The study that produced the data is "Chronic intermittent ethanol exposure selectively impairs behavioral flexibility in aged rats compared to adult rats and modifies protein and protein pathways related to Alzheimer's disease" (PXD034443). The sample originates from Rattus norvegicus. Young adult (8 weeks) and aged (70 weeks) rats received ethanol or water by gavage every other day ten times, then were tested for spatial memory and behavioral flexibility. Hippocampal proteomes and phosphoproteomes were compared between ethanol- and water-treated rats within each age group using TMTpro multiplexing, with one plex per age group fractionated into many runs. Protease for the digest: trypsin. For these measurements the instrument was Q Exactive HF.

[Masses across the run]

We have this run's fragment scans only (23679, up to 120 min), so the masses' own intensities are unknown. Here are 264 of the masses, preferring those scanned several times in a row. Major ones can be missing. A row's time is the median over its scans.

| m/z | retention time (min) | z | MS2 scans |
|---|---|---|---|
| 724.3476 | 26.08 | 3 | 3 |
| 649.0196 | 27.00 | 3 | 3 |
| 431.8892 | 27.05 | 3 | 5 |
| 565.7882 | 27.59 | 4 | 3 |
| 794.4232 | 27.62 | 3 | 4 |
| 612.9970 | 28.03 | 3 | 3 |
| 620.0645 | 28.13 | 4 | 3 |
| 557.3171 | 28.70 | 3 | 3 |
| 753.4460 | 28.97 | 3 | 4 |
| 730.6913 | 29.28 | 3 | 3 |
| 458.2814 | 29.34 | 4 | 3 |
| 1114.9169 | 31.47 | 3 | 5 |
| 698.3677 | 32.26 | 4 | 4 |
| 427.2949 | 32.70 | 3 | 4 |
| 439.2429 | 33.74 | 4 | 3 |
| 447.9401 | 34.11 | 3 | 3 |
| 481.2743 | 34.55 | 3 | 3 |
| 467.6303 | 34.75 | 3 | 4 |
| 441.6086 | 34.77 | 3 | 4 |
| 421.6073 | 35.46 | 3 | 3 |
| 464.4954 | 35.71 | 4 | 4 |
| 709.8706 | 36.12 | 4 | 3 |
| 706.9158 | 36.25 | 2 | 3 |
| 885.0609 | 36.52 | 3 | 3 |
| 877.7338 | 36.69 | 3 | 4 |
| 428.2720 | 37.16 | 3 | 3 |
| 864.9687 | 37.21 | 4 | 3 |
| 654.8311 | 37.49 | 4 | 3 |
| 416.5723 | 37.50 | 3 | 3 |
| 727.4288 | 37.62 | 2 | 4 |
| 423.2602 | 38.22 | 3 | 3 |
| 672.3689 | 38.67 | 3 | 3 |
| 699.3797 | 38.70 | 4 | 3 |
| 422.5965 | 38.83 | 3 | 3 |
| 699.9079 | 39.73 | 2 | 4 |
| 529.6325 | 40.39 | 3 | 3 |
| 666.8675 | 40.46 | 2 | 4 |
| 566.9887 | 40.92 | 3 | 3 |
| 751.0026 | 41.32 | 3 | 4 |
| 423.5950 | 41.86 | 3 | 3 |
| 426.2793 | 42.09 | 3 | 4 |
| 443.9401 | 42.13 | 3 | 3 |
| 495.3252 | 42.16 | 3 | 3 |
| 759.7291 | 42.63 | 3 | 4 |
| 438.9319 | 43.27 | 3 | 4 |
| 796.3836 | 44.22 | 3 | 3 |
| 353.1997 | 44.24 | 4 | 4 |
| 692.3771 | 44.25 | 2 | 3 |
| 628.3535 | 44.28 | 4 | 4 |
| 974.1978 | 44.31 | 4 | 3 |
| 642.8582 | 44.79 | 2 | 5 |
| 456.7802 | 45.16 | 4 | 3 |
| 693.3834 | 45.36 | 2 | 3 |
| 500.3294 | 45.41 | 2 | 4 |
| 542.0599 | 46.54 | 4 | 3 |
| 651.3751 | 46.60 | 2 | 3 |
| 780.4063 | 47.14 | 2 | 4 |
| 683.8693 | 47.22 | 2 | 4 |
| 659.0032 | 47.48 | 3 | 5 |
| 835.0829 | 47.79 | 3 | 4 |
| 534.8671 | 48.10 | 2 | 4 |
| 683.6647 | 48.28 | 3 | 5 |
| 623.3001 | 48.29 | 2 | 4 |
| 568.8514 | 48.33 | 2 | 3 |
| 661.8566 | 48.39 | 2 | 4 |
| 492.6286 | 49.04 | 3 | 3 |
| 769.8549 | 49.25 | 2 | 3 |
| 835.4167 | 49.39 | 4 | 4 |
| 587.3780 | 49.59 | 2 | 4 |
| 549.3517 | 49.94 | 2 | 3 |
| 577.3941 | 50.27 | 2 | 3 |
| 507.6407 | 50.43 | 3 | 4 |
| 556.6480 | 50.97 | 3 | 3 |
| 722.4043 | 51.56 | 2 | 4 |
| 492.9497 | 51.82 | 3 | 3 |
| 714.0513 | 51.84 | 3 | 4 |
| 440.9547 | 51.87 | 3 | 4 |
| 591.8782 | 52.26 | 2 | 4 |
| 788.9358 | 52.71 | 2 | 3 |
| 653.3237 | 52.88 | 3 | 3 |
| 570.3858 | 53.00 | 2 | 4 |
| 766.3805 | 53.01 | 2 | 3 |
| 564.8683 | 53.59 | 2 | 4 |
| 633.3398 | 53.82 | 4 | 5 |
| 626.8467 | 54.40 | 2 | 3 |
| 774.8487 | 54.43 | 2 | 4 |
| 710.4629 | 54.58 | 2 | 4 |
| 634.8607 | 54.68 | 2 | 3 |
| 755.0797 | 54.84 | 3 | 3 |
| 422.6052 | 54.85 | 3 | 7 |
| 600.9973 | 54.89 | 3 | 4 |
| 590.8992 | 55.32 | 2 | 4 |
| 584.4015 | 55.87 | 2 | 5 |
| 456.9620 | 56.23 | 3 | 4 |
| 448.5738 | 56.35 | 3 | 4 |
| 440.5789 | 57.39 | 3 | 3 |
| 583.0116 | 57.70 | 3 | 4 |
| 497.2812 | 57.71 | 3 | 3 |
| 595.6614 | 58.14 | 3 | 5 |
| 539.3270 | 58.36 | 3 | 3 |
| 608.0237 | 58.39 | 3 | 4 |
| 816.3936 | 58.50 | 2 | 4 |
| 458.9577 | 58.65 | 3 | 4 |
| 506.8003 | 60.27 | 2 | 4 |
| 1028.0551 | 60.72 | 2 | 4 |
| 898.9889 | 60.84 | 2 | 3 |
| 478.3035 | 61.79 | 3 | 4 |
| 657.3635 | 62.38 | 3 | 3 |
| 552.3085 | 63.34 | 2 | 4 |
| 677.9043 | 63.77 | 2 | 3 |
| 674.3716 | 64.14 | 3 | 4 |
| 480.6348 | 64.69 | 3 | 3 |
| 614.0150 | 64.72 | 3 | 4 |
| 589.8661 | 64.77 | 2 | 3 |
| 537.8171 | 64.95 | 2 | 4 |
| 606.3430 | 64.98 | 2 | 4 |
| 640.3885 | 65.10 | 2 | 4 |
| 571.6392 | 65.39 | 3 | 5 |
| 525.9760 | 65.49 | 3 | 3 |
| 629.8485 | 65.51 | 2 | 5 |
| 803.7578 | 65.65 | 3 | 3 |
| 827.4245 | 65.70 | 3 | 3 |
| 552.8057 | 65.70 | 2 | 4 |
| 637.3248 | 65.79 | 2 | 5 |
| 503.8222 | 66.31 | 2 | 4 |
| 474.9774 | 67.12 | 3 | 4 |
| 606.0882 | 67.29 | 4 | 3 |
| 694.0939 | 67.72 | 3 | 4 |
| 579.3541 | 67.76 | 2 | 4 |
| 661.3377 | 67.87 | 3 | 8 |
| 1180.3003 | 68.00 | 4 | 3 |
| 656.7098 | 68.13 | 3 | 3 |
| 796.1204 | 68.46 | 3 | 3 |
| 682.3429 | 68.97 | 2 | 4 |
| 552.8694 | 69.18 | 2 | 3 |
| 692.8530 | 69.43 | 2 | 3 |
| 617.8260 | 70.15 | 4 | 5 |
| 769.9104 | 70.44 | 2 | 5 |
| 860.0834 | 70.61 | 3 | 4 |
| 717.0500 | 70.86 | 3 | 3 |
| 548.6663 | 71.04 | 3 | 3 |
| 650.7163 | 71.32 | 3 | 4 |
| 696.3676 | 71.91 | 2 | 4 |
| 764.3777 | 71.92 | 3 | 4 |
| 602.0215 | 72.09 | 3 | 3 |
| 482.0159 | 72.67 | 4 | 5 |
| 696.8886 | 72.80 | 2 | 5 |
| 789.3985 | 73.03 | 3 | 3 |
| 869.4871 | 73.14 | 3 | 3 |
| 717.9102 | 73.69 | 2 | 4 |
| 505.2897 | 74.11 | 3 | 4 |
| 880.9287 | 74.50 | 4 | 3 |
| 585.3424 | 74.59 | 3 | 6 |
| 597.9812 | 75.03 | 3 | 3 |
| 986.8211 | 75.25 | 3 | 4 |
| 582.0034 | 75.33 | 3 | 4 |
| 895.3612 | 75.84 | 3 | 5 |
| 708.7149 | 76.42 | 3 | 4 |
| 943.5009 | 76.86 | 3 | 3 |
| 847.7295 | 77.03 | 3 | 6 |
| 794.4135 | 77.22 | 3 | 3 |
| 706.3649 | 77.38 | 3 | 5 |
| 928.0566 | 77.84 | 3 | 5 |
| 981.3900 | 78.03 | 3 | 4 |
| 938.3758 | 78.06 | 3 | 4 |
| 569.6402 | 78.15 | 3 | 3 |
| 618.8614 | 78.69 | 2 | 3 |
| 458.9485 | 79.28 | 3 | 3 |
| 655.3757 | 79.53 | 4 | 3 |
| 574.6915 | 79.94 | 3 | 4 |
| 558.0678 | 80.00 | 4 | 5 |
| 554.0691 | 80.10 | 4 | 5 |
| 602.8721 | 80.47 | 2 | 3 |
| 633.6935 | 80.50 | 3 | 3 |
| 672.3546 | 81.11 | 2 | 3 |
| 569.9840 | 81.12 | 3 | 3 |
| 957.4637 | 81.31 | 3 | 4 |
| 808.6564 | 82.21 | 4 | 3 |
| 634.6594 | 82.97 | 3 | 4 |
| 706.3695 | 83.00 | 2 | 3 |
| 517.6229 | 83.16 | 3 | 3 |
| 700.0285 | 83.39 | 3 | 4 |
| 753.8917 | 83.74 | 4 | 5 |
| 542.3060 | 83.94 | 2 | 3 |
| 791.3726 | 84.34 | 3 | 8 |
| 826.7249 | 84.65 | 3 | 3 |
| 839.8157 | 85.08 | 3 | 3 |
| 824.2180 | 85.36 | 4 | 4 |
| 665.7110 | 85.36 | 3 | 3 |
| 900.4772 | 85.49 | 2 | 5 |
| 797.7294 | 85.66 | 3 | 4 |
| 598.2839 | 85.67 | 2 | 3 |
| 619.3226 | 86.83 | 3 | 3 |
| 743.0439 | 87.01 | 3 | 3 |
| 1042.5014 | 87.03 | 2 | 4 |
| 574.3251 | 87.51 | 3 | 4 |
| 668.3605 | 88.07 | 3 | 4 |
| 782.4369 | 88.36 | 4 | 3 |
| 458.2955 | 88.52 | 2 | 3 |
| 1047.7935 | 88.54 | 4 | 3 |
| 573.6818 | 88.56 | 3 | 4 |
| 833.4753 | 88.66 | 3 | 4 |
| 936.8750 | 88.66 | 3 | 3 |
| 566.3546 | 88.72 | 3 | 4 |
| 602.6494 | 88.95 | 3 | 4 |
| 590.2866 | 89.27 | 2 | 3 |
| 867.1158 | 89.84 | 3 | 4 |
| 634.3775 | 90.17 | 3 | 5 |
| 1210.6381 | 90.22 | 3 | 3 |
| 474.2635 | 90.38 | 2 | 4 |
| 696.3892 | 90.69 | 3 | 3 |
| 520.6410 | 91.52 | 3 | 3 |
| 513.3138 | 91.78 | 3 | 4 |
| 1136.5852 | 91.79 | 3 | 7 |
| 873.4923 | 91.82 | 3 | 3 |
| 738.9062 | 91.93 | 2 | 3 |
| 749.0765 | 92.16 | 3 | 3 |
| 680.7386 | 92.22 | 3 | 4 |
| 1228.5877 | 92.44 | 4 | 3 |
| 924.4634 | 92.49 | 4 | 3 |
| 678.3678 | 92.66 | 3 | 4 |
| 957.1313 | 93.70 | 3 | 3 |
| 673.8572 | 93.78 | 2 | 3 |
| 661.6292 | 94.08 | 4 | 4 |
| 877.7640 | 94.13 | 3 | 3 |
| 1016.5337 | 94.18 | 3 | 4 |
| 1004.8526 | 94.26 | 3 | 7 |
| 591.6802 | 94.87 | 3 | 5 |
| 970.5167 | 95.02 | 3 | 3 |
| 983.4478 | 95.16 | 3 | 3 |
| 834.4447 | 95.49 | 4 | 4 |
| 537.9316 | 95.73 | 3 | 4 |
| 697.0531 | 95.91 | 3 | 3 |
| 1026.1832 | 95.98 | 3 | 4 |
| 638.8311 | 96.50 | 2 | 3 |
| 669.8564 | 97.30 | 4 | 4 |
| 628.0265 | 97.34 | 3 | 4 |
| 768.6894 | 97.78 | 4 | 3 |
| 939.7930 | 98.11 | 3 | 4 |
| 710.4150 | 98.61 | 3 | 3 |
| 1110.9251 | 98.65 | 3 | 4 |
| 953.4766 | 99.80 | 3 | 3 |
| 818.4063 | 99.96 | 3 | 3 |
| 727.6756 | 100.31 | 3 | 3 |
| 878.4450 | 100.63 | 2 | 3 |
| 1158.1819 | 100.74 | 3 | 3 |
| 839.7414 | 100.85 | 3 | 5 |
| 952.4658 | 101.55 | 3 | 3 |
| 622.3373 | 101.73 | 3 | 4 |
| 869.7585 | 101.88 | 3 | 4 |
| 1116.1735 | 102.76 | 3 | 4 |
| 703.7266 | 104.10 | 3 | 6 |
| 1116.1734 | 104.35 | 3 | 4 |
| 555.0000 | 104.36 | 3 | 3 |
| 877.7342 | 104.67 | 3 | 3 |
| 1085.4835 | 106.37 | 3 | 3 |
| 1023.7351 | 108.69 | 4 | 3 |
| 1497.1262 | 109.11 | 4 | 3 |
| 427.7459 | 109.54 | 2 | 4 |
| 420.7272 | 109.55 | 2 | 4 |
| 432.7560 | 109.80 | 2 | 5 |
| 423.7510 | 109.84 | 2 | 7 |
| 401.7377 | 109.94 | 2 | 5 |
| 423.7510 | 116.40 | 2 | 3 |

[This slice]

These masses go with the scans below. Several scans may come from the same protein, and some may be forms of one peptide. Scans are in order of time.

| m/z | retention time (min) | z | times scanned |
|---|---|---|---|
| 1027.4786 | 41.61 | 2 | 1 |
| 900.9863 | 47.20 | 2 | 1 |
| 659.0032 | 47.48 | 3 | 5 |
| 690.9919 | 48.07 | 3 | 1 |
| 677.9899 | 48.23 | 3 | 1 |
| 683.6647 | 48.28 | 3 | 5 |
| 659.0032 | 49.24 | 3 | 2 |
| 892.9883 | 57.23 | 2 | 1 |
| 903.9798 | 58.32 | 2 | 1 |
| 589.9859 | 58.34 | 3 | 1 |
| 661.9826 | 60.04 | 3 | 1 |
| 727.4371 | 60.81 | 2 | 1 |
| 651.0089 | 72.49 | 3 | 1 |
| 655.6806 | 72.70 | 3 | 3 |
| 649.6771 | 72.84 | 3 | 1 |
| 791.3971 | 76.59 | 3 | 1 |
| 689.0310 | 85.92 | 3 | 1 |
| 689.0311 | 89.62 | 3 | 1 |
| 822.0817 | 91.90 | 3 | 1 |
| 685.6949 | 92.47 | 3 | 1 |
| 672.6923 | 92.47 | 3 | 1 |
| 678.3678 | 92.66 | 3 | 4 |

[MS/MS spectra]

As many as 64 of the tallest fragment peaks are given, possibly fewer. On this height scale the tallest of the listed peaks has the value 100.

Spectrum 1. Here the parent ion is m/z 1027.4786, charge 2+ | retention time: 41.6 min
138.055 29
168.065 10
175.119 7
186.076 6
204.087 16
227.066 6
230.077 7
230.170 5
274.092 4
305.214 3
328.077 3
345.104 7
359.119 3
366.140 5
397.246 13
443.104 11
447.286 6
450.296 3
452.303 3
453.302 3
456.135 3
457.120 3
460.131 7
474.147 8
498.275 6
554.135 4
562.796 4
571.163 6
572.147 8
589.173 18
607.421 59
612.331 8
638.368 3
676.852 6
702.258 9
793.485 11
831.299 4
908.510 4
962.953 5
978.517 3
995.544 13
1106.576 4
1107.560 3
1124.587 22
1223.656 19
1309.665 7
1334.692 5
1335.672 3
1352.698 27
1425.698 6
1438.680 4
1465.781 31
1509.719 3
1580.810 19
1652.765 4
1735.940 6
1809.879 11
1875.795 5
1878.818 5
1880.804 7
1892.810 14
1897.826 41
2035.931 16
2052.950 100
What each peak is:
175.119	y1
227.066	b2-H2O
230.077	int(DN)
305.214	cleaved tag
345.104	int(DND)
359.119	b3
456.135	b4-H2O
457.120	b4-NH3
460.131	int(DNDD)
474.147	b4
562.796	y7++
571.163	b5-H2O
572.147	b5-NH3
589.173	b5
607.421	y2
612.331	y8++
676.852	y9++
702.258	b6
793.485	y4
831.299	b7
908.510	y5
962.953	y14++
978.517	y6-NH3
995.544	y6
1106.576	y7-H2O
1107.560	y7-NH3
1124.587	y7
1223.656	y8
1334.692	y9-H2O
1335.672	y9-NH3
1352.698	y9
1465.781	y10
1580.810	y11
1809.879	y13
Ranking:
- (ac)-SDNDDIEVESDADK(tmtpro)R (confident)

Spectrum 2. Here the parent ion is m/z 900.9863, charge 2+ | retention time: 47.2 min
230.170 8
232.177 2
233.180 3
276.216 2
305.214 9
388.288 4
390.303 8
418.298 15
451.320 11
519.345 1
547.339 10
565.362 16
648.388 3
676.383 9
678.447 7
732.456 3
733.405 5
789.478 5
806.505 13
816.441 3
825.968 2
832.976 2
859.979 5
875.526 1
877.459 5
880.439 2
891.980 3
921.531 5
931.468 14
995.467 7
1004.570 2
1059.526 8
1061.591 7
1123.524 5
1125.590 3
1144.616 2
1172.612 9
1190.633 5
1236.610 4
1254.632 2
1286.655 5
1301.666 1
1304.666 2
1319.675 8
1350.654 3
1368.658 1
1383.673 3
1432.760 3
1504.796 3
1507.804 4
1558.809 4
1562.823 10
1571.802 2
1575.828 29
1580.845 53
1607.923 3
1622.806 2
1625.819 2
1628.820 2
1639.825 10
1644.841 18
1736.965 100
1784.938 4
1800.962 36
What each peak is:
305.214	cleaved tag
390.303	a1
418.298	b1
451.320	y1
519.345	a2
547.339	b2
565.362	y2
648.388	a3
676.383	b3
678.447	y3
733.405	b4
789.478	y4-NH3
806.505	y4
816.441	b5-CH4SO
880.439	b5
891.980	precursor-H2O++
921.531	y5
931.468	b6-CH4SO
995.467	b6
1004.570	y6-CH4SO
1059.526	b7-CH4SO
1061.591	y7-CH4SO
1123.524	b7
1125.590	y7
1172.612	b8-CH4SO
1190.633	y8-CH4SO
1236.610	b8
1254.632	y8
1286.655	b9-CH4SO
1319.675	y9-CH4SO
1350.654	b9
1383.673	y9
1800.962	precursor
Ranking:
- (tmtpro)-IEEGM(ox)DQINK(tmtpro) (confident)

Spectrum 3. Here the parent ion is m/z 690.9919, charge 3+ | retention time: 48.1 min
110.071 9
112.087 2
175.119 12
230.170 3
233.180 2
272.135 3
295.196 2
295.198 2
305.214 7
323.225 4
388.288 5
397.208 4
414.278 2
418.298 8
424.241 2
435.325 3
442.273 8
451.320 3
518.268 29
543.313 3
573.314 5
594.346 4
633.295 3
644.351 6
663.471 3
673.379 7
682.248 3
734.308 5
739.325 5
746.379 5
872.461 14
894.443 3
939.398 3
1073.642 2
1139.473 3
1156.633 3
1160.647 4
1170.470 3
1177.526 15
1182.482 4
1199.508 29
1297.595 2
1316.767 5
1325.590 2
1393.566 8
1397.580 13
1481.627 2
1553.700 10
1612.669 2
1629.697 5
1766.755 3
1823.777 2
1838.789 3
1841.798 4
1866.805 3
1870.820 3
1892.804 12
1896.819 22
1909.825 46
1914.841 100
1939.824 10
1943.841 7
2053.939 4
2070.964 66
What each peak is:
110.071	Imm-H
112.087	Imm-R-NH3
175.119	y1
272.135	y2-NH3
305.214	cleaved tag
414.278	a1
442.273	b1
518.268	y4
573.314	b2
633.295	y5
644.351	b3
746.379	y6
894.443	b5
1177.526	y10
1297.595	a9
1325.590	b9
1481.627	y13-NH3
1553.700	b11
1612.669	y14-NH3
1629.697	y14
2070.964	precursor
Ranking:
- (tmtpro)-HMALDMGNEIDTQNR and a sodium ion in place of a proton (+21.982 Da), position not fixed by the fragments (fairly confident)

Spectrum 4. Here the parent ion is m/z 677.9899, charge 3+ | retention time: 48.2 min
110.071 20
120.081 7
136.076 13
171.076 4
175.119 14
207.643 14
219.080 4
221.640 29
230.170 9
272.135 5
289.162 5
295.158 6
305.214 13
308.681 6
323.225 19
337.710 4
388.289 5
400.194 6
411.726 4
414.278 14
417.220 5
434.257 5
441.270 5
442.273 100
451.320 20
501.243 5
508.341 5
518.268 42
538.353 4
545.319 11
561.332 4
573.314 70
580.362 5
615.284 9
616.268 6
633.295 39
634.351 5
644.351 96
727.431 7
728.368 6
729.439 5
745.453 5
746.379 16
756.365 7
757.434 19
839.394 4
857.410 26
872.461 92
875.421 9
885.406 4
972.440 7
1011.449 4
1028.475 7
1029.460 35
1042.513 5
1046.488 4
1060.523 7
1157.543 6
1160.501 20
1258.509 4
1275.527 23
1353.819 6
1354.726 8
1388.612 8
Compared with scan 3, this peptide measures about 39.01 Da lighter. The peaks in common include scan 3's b1, b2, b3, y1, y4, y5 and y6.
What each peak is:
110.071	Imm-H
175.119	y1
221.640	b1++
272.135	y2-NH3
289.162	y2
305.214	cleaved tag
400.194	y3-NH3
414.278	a1
417.220	y3
442.273	b1
501.243	y4-NH3
518.268	y4
545.319	a2
573.314	b2
615.284	y5-H2O
616.268	y5-NH3
633.295	y5
644.351	b3
728.368	y6-H2O
729.439	a4
746.379	y6
757.434	b4
857.410	y7-H2O
872.461	b5
875.421	y7
972.440	y8
1011.449	y9-H2O
1029.460	y9
1042.513	b7-H2O
1060.523	b7
1157.543	b8
1160.501	y10
1258.509	y11-NH3
1275.527	y11
1388.612	y12
Ranking:
- (tmtpro)-HMALDMGN(-nh3)EIDTQNR (leaning)

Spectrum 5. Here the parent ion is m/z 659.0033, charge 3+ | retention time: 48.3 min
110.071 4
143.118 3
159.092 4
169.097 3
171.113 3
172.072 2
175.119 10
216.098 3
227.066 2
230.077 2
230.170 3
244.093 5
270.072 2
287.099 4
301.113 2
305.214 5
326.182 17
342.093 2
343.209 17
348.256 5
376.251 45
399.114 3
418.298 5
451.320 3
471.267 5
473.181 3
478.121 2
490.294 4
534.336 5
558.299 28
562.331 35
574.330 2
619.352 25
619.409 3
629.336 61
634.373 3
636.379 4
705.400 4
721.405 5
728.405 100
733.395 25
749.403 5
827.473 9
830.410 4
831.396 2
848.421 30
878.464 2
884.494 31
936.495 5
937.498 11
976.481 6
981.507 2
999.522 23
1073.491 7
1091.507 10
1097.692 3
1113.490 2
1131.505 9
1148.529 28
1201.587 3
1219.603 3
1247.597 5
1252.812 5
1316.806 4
What each peak is:
143.118	int(VA-CO)
159.092	Imm-W
169.097	int(PA)
171.113	int(VA)
172.072	int(GN)
175.119	y1
216.098	int(SQ)
230.077	int(NN(deam))
244.093	int(N(deam)Q)
287.099	int(GNN(deam))
301.113	int(QDG)
305.214	cleaved tag
326.182	y3-NH3
343.209	y3
348.256	a1
376.251	b1
471.267	y4
473.181	int(WGNN(deam))
534.336	a2
558.299	y5
562.331	b2
619.352	b3
629.336	y6
705.400	a4
728.405	y7
733.395	b4
827.473	y8
830.410	b5-H2O
831.396	b5-NH3
848.421	b5
884.494	y9
976.481	b6
981.507	y10-H2O
999.522	y10
1073.491	b7-H2O
1091.507	b7
1131.505	b8-NH3
1148.529	b8
1219.603	a9
1247.597	b9
Ranking:
- (tmtpro)-AWGNN(deam)QDGVVASQPAR (confident)

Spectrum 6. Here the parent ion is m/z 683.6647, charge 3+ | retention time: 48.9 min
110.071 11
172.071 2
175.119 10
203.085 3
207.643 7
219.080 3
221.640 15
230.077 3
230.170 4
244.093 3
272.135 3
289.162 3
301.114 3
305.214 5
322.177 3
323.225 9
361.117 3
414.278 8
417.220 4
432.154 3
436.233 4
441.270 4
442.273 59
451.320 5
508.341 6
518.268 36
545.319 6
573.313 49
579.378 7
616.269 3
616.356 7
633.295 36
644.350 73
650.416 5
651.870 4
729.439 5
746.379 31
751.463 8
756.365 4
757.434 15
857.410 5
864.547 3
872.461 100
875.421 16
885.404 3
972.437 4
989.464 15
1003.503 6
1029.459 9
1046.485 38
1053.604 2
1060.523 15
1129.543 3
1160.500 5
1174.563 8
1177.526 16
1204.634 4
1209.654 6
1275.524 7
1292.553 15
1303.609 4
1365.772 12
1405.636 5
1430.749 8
Against scan 3, this peptide measures about 21.98 Da lighter. The peaks in common include that scan's b1, b2, b3, y1, y4, y5, y6 and y10. Shifted by that mass: that scan's b5 to 872.461, b9 to 1303.609.
What each peak is:
110.071	Imm-H
172.071	int(GN)
175.119	y1
203.085	int(MA)
221.640	b1++
244.093	int(NE)
272.135	y2-NH3
289.162	y2
301.114	int(GNE)
305.214	cleaved tag
414.278	a1
417.220	y3
432.154	int(MGNE)
442.273	b1
518.268	y4
545.319	a2
573.313	b2
616.269	y5-NH3
616.356	a3
633.295	y5
644.350	b3
729.439	a4
746.379	y6
757.434	b4
857.410	y7-H2O
872.461	b5
875.421	y7
972.437	y8-NH3
989.464	y8
1003.503	b6
1029.459	y9-NH3
1046.485	y9
1060.523	b7
1160.500	y10-NH3
1174.563	b8
1177.526	y10
1275.524	y11-NH3
1292.553	y11
1303.609	b9
1405.636	y12
Ranking:
- (tmtpro)-HMALDMGNEIDTQNR (confident)

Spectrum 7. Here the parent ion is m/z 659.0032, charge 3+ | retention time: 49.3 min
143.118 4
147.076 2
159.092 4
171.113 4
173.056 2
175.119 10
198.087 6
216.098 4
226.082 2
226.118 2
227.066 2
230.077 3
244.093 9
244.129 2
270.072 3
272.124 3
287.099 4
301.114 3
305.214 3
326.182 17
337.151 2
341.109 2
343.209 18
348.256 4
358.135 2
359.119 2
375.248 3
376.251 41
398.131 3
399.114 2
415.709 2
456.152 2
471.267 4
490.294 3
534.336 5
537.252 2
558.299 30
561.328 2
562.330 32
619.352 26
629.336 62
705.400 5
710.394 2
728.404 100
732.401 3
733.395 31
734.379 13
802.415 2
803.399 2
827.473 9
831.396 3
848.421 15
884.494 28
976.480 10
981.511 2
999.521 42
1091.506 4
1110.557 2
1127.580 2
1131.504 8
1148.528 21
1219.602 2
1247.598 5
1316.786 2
The same precursor as scan 5. A modification may sit on another residue here, which would move the fragments between the two sites. Shared peaks include that scan's y3, y4, y5, y6, y7, y8, y9 and y10.
What each peak is:
143.118	int(VA-CO)
159.092	Imm-W
171.113	int(VA)
173.056	int(GN(deam))
175.119	y1
198.087	int(SQ-H2O)
216.098	int(SQ)
226.118	int(QP)
230.077	int(N(deam)N)
244.093	int(QD)
272.124	int(DGV)
287.099	int(GN(deam)N)
301.114	int(QDG)
305.214	cleaved tag
326.182	y3-NH3
343.209	y3
348.256	a1
358.135	int(N(deam)NQ)
376.251	b1
471.267	y4
534.336	a2
558.299	y5
562.330	b2
619.352	b3
629.336	y6
710.394	y7-H2O
728.404	y7
734.379	b4
827.473	y8
831.396	b5-NH3
848.421	b5
884.494	y9
976.480	b6
981.511	y10-H2O
999.521	y10
1091.506	b7
1110.557	y11-NH3
1127.580	y11
1131.504	b8-NH3
1148.528	b8
1219.602	a9
1247.598	b9
Ranking:
- (tmtpro)-AWGN(deam)NQDGVVASQPAR (tentative)
- (tmtpro)-AWGNN(deam)QDGVVASQPAR (tentative)
The fragments leave the site open.

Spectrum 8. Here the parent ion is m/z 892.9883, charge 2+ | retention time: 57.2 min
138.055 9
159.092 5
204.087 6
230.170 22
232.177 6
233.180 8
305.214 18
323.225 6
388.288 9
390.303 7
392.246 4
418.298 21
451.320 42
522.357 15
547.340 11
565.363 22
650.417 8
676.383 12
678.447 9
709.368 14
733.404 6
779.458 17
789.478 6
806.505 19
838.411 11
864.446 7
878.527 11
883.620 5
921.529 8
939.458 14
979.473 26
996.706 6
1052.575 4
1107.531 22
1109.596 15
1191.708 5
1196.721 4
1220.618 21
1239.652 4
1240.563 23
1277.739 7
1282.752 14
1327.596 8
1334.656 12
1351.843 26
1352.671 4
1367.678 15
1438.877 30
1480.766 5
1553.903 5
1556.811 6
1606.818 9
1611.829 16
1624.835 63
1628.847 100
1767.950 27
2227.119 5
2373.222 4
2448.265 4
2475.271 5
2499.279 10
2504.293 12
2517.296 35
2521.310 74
Compared with scan 2, this peptide measures about 16.00 Da lighter. The peaks in common include scan 2's b2, b3, b4, y1, y2, y3, y4 and y5. Shifted by that mass: scan 2's b5 to 864.446, b6 to 979.473, b7 to 1107.531, b8 to 1220.618, b9 to 1334.656.
What each peak is:
305.214	cleaved tag
390.303	a1
418.298	b1
451.320	y1
547.340	b2
565.363	y2
676.383	b3
678.447	y3
733.404	b4
789.478	y4-NH3
806.505	y4
864.446	b5
921.529	y5
979.473	b6
1052.575	y6
1107.531	b7
1109.596	y7
1220.618	b8
1334.656	b9
1367.678	y9
Ranking:
- (tmtpro)-IEEGMDQINK(tmtpro) (confident)

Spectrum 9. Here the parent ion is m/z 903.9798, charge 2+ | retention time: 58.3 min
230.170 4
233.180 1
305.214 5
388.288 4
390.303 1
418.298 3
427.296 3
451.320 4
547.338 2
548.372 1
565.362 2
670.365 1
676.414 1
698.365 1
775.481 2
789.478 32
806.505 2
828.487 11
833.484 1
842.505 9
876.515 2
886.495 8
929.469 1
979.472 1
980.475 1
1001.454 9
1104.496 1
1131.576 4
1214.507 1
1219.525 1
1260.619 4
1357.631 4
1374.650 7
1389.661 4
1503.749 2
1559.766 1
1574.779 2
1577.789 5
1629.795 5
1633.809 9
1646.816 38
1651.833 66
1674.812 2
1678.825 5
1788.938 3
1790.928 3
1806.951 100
Against scan 8, this peptide measures about 21.98 Da heavier. Recurring here: that scan's b1, b2, y1, y2 and y4. Moved by the same mass: scan 8's b6 to 1001.454, y7 to 1131.576, y9 to 1389.661.
What each peak is:
305.214	cleaved tag
390.303	a1
418.298	b1
451.320	y1
547.338	b2
565.362	y2
789.478	y4-NH3
806.505	y4
1001.454	b6
1131.576	y7
1260.619	y8
1389.661	y9
1806.951	precursor
Ranking:
- (tmtpro)-IEEGMDQINK(tmtpro) and a sodium ion in place of a proton (+21.982 Da), position not fixed by the fragments (fairly confident)

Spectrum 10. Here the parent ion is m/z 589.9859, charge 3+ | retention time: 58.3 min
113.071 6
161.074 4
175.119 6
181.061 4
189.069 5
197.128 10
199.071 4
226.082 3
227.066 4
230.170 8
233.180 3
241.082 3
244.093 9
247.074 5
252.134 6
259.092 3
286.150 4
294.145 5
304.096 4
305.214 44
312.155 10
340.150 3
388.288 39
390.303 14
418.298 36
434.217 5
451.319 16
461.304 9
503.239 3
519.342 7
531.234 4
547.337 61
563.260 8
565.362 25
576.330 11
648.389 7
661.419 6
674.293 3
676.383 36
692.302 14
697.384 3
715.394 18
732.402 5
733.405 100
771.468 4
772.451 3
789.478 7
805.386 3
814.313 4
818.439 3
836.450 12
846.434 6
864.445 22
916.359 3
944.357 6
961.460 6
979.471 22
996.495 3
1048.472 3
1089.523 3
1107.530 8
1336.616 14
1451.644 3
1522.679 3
What each peak is: none made
Ranking: no confident match

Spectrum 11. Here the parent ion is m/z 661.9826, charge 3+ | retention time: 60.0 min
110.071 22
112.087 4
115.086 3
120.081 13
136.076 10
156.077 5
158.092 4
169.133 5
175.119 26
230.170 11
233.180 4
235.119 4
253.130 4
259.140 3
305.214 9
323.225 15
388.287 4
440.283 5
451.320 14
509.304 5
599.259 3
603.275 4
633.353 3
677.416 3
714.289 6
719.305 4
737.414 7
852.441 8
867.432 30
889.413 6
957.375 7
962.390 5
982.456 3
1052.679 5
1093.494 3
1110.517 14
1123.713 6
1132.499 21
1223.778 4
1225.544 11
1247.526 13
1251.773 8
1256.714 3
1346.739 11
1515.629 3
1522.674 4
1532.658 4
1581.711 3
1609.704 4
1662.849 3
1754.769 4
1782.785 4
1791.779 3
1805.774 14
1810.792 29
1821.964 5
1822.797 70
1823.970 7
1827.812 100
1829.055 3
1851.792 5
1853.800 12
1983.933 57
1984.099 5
What each peak is:
112.087	Imm-R-NH3
120.081	Imm-F
136.076	Imm-Y
158.092	y1-NH3
175.119	y1
259.140	y2-NH3
305.214	cleaved tag
509.304	b2
737.414	b4
852.441	b5
867.432	y7
1132.499	y9
1247.526	y10
1515.629	y13-NH3
1522.674	b10
1532.658	y13
1581.711	a11
1609.704	b11
1983.933	precursor
Ranking:
- (tmtpro)-FGIDDQDYQNSVTR with a sodium ion in place of a proton (+21.982 Da) (unlocalised) (fairly confident)

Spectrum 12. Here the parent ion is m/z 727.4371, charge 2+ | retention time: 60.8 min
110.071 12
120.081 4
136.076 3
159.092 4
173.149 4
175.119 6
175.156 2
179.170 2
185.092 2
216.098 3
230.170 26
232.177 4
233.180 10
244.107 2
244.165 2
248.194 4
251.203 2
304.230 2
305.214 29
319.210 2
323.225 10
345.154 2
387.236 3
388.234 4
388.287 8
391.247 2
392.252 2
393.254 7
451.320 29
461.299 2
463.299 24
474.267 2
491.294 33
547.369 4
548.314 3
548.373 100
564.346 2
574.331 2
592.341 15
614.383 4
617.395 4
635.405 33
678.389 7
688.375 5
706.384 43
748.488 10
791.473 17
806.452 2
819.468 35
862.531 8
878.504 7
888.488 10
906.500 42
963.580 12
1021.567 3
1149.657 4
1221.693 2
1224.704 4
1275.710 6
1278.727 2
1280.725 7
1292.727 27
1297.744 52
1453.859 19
What each peak is:
159.092	Imm-W
185.092	int(SP)
216.098	int(TN)
305.214	cleaved tag
451.320	y1
463.299	a1
491.294	b1
548.373	y2
564.346	a2
574.331	b2-H2O
592.341	b2
617.395	y3-H2O
635.405	y3
678.389	a3
688.375	b3-H2O
706.384	b3
748.488	y4
791.473	a4
819.468	b4
862.531	y5
878.504	a5
888.488	b5-H2O
906.500	b5
963.580	y6
1453.859	precursor
Ranking:
- (tmtpro)-WTNLSPK(tmtpro) (confident)

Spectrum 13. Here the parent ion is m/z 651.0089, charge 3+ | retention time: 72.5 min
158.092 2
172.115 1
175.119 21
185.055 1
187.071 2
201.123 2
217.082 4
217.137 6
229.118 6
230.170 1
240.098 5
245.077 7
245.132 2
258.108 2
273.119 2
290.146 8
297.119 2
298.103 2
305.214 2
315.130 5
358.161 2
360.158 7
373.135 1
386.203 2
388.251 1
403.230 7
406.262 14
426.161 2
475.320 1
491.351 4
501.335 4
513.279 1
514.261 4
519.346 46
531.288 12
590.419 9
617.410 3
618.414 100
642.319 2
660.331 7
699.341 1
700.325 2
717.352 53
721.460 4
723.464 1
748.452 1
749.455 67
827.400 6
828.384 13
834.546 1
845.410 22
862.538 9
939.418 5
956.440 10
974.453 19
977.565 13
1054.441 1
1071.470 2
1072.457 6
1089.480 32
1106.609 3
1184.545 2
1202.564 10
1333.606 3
What each peak is:
158.092	y1-NH3
175.119	y1
187.071	int(GE)
201.123	int(LD-CO)
217.082	int(DE-CO)
217.137	int(ML-CO)
229.118	int(LD)
240.098	int(EQ-H2O)
245.077	int(DE)
245.132	int(ML)
258.108	int(EQ)
273.119	y2-NH3
290.146	y2
297.119	int(EQG-H2O)
305.214	cleaved tag
315.130	int(EQG)
358.161	int(LDE)
360.158	int(MLD)
373.135	int(DEQ)
386.203	y3-NH3
403.230	y3
406.262	b1
491.351	a2
501.335	b2-H2O
513.279	y4-H2O
514.261	y4-NH3
519.346	b2
531.288	y4
590.419	a3
618.414	b3
642.319	y5-H2O
660.331	y5
699.341	y6-H2O
700.325	y6-NH3
717.352	y6
721.460	a4
749.455	b4
827.400	y7-H2O
828.384	y7-NH3
834.546	a5
845.410	y7
862.538	b5
956.440	y8-H2O
974.453	y8
977.565	b6
1071.470	y9-H2O
1072.457	y9-NH3
1089.480	y9
1106.609	b7
1184.545	y10-H2O
1202.564	y10
1333.606	y11
Ranking:
- (tmtpro)-TLVMLDEQGEQLDR (confident)

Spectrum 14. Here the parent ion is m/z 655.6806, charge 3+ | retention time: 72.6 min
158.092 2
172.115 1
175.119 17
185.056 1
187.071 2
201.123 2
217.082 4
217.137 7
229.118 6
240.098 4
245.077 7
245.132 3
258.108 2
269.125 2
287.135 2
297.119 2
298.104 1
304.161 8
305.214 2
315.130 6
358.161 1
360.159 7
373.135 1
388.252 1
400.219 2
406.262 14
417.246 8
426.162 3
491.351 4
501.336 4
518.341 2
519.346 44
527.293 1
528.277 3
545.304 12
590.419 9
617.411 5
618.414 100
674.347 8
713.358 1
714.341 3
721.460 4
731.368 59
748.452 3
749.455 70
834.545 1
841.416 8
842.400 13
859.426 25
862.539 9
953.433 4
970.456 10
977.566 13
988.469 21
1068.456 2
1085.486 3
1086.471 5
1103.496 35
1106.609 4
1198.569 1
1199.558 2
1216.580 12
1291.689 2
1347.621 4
What each peak is:
158.092	y1-NH3
175.119	y1
187.071	int(GE)
201.123	int(LD-CO)
217.082	int(DE-CO)
217.137	int(ML-CO)
229.118	int(LD)
240.098	int(EQ-H2O)
245.077	int(DE)
245.132	int(ML)
258.108	int(EQ)
287.135	y2-NH3
297.119	int(EQG-H2O)
304.161	y2
305.214	cleaved tag
315.130	int(EQG)
358.161	int(LDE)
360.159	int(MLD)
373.135	int(DEQ)
400.219	y3-NH3
406.262	b1
417.246	y3
491.351	a2
501.336	b2-H2O
519.346	b2
527.293	y4-H2O
528.277	y4-NH3
545.304	y4
590.419	a3
618.414	b3
674.347	y5
713.358	y6-H2O
714.341	y6-NH3
721.460	a4
731.368	y6
749.455	b4
834.545	a5
841.416	y7-H2O
842.400	y7-NH3
859.426	y7
862.539	b5
970.456	y8-H2O
977.566	b6
988.469	y8
1085.486	y9-H2O
1086.471	y9-NH3
1103.496	y9
1106.609	b7
1198.569	y10-H2O
1199.558	y10-NH3
1216.580	y10
1291.689	b9
1347.621	y11
Ranking:
- (tmtpro)-TLVMLDEQGEQLER (confident)

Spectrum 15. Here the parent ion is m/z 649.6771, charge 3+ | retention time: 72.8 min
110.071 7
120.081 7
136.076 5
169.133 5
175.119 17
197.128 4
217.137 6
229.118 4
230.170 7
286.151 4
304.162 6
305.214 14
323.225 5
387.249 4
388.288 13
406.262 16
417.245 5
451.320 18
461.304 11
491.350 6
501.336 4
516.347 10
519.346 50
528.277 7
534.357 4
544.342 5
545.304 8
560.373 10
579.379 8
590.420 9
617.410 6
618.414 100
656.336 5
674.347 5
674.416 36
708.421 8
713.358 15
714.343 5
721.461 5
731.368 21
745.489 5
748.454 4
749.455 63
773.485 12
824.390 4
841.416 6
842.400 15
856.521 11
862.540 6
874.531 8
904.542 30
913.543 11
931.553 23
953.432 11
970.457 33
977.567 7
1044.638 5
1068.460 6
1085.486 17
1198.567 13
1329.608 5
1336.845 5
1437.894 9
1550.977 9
What each peak is: none made
Ranking: no peptide assigned

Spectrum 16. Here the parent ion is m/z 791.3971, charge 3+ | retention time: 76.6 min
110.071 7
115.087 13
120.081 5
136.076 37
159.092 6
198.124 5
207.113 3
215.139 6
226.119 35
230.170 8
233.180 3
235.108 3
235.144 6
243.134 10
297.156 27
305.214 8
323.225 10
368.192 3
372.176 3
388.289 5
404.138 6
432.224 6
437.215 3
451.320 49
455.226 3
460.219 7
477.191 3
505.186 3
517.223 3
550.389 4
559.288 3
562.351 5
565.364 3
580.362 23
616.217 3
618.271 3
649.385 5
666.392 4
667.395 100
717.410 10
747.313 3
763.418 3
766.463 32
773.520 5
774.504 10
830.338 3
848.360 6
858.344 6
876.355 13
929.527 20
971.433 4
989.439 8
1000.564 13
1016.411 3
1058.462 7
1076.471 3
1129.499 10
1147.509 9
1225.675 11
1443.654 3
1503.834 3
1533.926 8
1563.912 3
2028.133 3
What each peak is:
136.076	Imm-Y
159.092	Imm-W
198.124	int(PQ-CO)
207.113	int(AY-CO)
215.139	a2
226.119	int(PQ)
235.108	int(AY)
243.134	b2
297.156	int(APQ)
305.214	cleaved tag
368.192	int(APQA)
372.176	b3
404.138	int(C(cam)GW)
451.320	y1
460.219	int(PQAY)
505.186	int(TC(cam)GW)
517.223	int(C(cam)GWL)
559.288	int(PQAYV)
562.351	y2-H2O
580.362	y2
649.385	y3-H2O
667.395	y3
766.463	y4
848.360	a7
858.344	b7-H2O
876.355	b7
929.527	y5
971.433	b8-H2O
989.439	b8
1000.564	y6
1058.462	b9-H2O
1076.471	b9
1129.499	b10-H2O
1147.509	b10
1225.675	y8
1443.654	b13
Ranking:
- LEETC(cam)GWLSAPQAYVSEK(tmtpro) (confident)

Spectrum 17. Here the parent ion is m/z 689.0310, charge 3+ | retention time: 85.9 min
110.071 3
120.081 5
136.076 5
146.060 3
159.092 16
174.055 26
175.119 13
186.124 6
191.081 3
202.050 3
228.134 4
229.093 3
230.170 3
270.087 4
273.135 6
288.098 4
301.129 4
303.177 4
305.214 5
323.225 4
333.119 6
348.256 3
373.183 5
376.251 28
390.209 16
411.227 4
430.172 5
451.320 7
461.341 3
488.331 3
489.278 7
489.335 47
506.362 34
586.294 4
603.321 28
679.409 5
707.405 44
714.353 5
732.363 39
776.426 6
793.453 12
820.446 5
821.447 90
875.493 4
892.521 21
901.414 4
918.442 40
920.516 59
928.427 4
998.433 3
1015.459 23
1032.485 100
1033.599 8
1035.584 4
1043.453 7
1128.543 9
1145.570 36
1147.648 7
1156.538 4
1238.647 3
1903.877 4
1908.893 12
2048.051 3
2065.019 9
What each peak is:
159.092	Imm-W
175.119	y1
228.134	int(IN)
273.135	int(NW-CO)
301.129	int(NW)
303.177	y2
305.214	cleaved tag
333.119	int(W(diox)N)
348.256	a1
373.183	y3-NH3
376.251	b1
390.209	y3
430.172	int(NWE)
461.341	a2
489.278	y4
489.335	b2
586.294	y5-NH3
603.321	y5
679.409	a3
707.405	b3
714.353	y6-H2O
732.363	y6
793.453	a4
821.447	b4
892.521	a5
901.414	y7-NH3
918.442	y7
920.516	b5
1015.459	y8-NH3
1032.485	y8
1033.599	b6
1128.543	y9-NH3
1145.570	y9
1147.648	b7
Ranking:
- (tmtpro)-AIW(diox)NVINWENVSQR (fairly confident)

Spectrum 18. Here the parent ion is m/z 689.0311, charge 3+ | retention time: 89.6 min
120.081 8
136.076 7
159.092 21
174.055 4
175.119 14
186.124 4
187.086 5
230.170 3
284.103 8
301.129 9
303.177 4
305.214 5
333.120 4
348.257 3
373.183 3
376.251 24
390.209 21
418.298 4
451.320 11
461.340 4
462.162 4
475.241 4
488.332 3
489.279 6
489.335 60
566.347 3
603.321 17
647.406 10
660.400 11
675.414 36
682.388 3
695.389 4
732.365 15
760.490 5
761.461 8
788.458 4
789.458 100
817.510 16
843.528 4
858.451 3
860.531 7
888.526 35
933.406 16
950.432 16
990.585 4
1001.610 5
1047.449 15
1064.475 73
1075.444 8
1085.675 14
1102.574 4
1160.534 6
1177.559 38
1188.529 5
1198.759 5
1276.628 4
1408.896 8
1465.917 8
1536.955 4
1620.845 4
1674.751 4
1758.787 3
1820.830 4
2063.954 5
The same precursor as scan 17, but 4 min later. A modification may sit on another residue here, which would move the fragments between the two sites. The peaks in common include that scan's b1, b2, y1, y2, y3, y4, y5 and y6.
What each peak is:
159.092	Imm-W
175.119	y1
301.129	int(WN)
303.177	y2
305.214	cleaved tag
333.120	int(NW(diox))
348.257	a1
373.183	y3-NH3
376.251	b1
390.209	y3
461.340	a2
462.162	int(NW(diox)E)
489.279	y4
489.335	b2
603.321	y5
675.414	b3
732.365	y6
761.461	a4
789.458	b4
860.531	a5
888.526	b5
933.406	y7-NH3
950.432	y7
1001.610	b6
1047.449	y8-NH3
1064.475	y8
1160.534	y9-NH3
1177.559	y9
1276.628	y10
Ranking:
- (tmtpro)-AIWNVINW(diox)ENVSQR (fairly confident)

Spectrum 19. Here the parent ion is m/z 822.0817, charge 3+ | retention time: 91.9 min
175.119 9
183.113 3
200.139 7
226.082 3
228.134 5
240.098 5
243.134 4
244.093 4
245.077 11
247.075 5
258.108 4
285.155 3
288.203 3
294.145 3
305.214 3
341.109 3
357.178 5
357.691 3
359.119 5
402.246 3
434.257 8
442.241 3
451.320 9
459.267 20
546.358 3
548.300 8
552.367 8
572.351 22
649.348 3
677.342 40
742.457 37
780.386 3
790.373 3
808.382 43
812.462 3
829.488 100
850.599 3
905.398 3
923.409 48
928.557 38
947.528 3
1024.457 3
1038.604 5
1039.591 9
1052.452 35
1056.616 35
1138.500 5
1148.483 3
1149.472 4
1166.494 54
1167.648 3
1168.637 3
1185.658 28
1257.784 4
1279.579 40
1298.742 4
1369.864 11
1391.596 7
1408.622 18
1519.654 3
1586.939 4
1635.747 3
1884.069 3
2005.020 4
What each peak is:
175.119	y1
200.139	int(NL-CO)
226.082	int(NE-H2O)
228.134	int(NL)
240.098	int(EQ-H2O)
243.134	int(LE)
244.093	int(NE)
245.077	int(DE)
247.075	int(MD)
258.108	int(EQ)
285.155	int(IGN)
288.203	y2
305.214	cleaved tag
341.109	int(DEN-H2O)
357.178	int(ENL)
359.119	int(DEN)
402.246	y3
434.257	b1
442.241	y4-NH3
459.267	y4
548.300	b2
572.351	y5
649.348	a3
677.342	b3
742.457	y7
780.386	a4
790.373	b4-H2O
808.382	b4
812.462	y8-NH3
829.488	y8
905.398	b5-H2O
923.409	b5
928.557	y9
1024.457	a6
1038.604	y10-H2O
1039.591	y10-NH3
1052.452	b6
1056.616	y10
1138.500	a7
1148.483	b7-H2O
1149.472	b7-NH3
1166.494	b7
1167.648	y11-H2O
1168.637	y11-NH3
1185.658	y11
1279.579	b8
1298.742	y12
1391.596	b9-NH3
1408.622	b9
1519.654	b10-NH3
1635.747	b11
Ranking:
- (tmtpro)-ENEMDENLEQVSGIIGNLR (confident)

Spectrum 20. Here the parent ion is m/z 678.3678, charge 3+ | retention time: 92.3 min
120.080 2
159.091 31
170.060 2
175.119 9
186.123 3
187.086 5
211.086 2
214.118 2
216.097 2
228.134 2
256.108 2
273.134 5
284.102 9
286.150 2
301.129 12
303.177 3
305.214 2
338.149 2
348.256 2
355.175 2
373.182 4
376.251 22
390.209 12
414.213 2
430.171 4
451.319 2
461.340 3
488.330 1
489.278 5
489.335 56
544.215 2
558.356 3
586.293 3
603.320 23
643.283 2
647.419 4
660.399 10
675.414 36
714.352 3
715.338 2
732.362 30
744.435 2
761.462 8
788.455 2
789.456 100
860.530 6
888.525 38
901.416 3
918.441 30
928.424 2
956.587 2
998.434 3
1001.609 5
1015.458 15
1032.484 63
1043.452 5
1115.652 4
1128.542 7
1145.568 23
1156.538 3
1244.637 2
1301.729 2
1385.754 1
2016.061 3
Compared with scan 17, this peptide measures about 31.99 Da lighter. Shared peaks include scan 17's y2, y3, y4, y5, y6, y7, y8 and y9. Moved by the same mass: scan 17's b3 to 675.414, b4 to 789.456, b5 to 888.525, b6 to 1001.609, b7 to 1115.652.
What each peak is:
159.091	Imm-W
175.119	y1
186.123	int(NV-CO)
214.118	int(NV)
216.097	int(SQ)
228.134	int(IN)
273.134	int(WN-CO)
286.150	y2-NH3
301.129	int(WN)
303.177	y2
305.214	cleaved tag
348.256	a1
373.182	y3-NH3
376.251	b1
390.209	y3
414.213	int(IWN)
430.171	int(NWE)
461.340	a2
489.278	y4
489.335	b2
544.215	int(NWEN)
586.293	y5-NH3
603.320	y5
647.419	a3
675.414	b3
714.352	y6-H2O
715.338	y6-NH3
732.362	y6
761.462	a4
789.456	b4
860.530	a5
888.525	b5
901.416	y7-NH3
918.441	y7
1001.609	b6
1015.458	y8-NH3
1032.484	y8
1115.652	b7
1128.542	y9-NH3
1145.568	y9
1244.637	y10
1301.729	b8
Ranking:
- (tmtpro)-AIWNVINWENVSQR (confident)

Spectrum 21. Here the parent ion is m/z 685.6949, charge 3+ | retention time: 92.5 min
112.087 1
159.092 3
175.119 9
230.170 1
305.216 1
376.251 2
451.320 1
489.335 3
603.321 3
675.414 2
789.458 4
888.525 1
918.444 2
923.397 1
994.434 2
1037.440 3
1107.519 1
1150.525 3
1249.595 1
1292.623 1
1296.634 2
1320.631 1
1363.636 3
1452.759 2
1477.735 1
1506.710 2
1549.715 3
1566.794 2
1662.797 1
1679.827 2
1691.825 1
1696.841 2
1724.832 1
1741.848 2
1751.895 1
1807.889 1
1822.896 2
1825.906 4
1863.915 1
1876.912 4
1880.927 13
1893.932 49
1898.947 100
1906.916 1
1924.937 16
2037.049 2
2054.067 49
Compared with scan 20, this peptide measures about 21.98 Da heavier. The peaks in common include that scan's b1, b2, b3, b4, b5, y1 and y5.
What each peak is:
112.087	Imm-R-NH3
159.092	Imm-W
175.119	y1
305.216	cleaved tag
376.251	b1
489.335	b2
603.321	y5
675.414	b3
789.458	b4
888.525	b5
923.397	y7-NH3
1037.440	y8-NH3
1150.525	y9-NH3
1249.595	y10-NH3
1363.636	y11-NH3
1452.759	b9
1549.715	y12-NH3
1566.794	b10
1662.797	y13-NH3
1679.827	y13
1863.915	b13-NH3
Ranking:
- (tmtpro)-AIWNVINWENVSQR with a sodium ion in place of a proton (+21.982 Da); the site is not settled (fairly confident)

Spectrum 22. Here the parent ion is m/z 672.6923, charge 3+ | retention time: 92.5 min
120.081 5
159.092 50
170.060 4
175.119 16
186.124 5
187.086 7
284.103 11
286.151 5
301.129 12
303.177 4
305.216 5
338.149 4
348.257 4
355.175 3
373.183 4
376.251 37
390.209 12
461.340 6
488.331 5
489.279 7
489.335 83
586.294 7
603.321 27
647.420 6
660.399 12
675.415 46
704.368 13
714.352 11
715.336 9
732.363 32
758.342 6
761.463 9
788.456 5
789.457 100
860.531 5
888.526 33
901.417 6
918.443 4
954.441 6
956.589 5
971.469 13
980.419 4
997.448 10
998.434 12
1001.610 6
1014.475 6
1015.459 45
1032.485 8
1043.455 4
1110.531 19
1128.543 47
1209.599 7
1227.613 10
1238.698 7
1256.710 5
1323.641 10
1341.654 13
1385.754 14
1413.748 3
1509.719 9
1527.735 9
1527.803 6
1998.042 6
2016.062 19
Compared with scan 20, the neutral mass is about 17.03 Da lighter. Recurring here: scan 20's b6, y1, y2, y3, y4, y5, y6 and y7. Moved by the same mass: that scan's y8 to 1015.459, y9 to 1128.543, y10 to 1227.613.
What each peak is:
159.092	Imm-W
175.119	y1
284.103	int(N(-nh3)W)
286.151	y2-NH3
301.129	int(WN)
303.177	y2
305.216	cleaved tag
348.257	a1
373.183	y3-NH3
376.251	b1
390.209	y3
461.340	a2
489.279	y4
489.335	b2
586.294	y5-NH3
603.321	y5
647.420	a3
675.415	b3
714.352	y6-H2O
715.336	y6-NH3
732.363	y6
761.463	a4
789.457	b4
860.531	a5
888.526	b5
901.417	y7-NH3
918.443	y7
997.448	y8-H2O
998.434	y8-NH3
1001.610	b6
1015.459	y8
1110.531	y9-H2O
1128.543	y9
1209.599	y10-H2O
1227.613	y10
1323.641	y11-H2O
1341.654	y11
1385.754	a9
1413.748	b9
1509.719	y12-H2O
1527.735	y12
1527.803	b10
2016.062	precursor
Ranking:
- (tmtpro)-AIWNVIN(-nh3)WENVSQR (leaning)

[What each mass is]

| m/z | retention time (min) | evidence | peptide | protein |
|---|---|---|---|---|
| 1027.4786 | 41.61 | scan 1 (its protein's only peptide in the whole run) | (ac)-SDNDDIEVESDADK(tmtpro)R | Max (rests on one peptide) |
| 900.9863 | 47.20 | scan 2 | (tmtpro)-IEEGM(ox)DQINK(tmtpro) | Snap25 (or a close relative) |
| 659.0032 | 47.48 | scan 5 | (tmtpro)-AWGNN(deam)QDGVVASQPAR | Snap25 |
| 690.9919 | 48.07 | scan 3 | (tmtpro)-HMALDMGNEIDTQNR with a sodium ion in place of a proton (+21.982 Da) (unlocalised) | Snap25 |
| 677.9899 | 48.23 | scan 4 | (tmtpro)-HMALDMGN(-nh3)EIDTQNR (uncertain) | Snap25, if the peptide is right |
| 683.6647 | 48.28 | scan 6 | (tmtpro)-HMALDMGNEIDTQNR | Snap25 |
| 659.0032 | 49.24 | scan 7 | (tmtpro)-AWGN(deam)NQDGVVASQPAR (site uncertain) | Snap25 |
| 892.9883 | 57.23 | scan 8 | (tmtpro)-IEEGMDQINK(tmtpro) | Snap25 (or a close relative) |
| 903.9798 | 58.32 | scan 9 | (tmtpro)-IEEGMDQINK(tmtpro) with a sodium ion in place of a proton (+21.982 Da); the site is not settled | Snap25 (or a close relative) |
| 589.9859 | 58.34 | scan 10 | not assigned | - |
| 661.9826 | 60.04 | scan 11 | (tmtpro)-FGIDDQDYQNSVTR, carrying a sodium ion in place of a proton (+21.982 Da) at an undetermined site | Pip4k2b |
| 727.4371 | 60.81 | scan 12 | (tmtpro)-WTNLSPK(tmtpro) | Sod2 |
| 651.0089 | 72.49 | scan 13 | (tmtpro)-TLVMLDEQGEQLDR | a variant or close relative of Snap25 |
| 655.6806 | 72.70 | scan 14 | (tmtpro)-TLVMLDEQGEQLER | Snap25 |
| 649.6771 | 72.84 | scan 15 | not assigned | - |
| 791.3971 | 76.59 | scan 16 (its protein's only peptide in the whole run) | LEETC(cam)GWLSAPQAYVSEK(tmtpro) | Gbe1 (rests on one peptide) |
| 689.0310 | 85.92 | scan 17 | (tmtpro)-AIW(diox)NVINWENVSQR | Sod2 |
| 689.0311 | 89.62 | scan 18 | (tmtpro)-AIWNVINW(diox)ENVSQR | Sod2 |
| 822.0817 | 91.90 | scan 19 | (tmtpro)-ENEMDENLEQVSGIIGNLR | Snap25 |
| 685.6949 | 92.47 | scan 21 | (tmtpro)-AIWNVINWENVSQR with a sodium ion in place of a proton (+21.982 Da); the site is not settled | Sod2 |
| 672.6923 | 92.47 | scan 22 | (tmtpro)-AIWNVIN(-nh3)WENVSQR (uncertain) | Sod2, if the peptide is right |
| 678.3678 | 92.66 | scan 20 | (tmtpro)-AIWNVINWENVSQR | Sod2 |

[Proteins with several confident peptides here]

- Scans 2, 3, 5, 6, 7, 8, 9, 13, 14 and 19: 6 peptides of Synaptosomal-associated protein 25 (Snap25, P60881) or of its close relatives. Scan 4 may belong here too.
- Scans 12, 17, 18, 20 and 21: 2 peptides of Superoxide dismutase [Mn], mitochondrial (Sod2, P07895). These scans cover residues 102-108 and 203-216 of its 222 residues. Scan 22 may belong here too.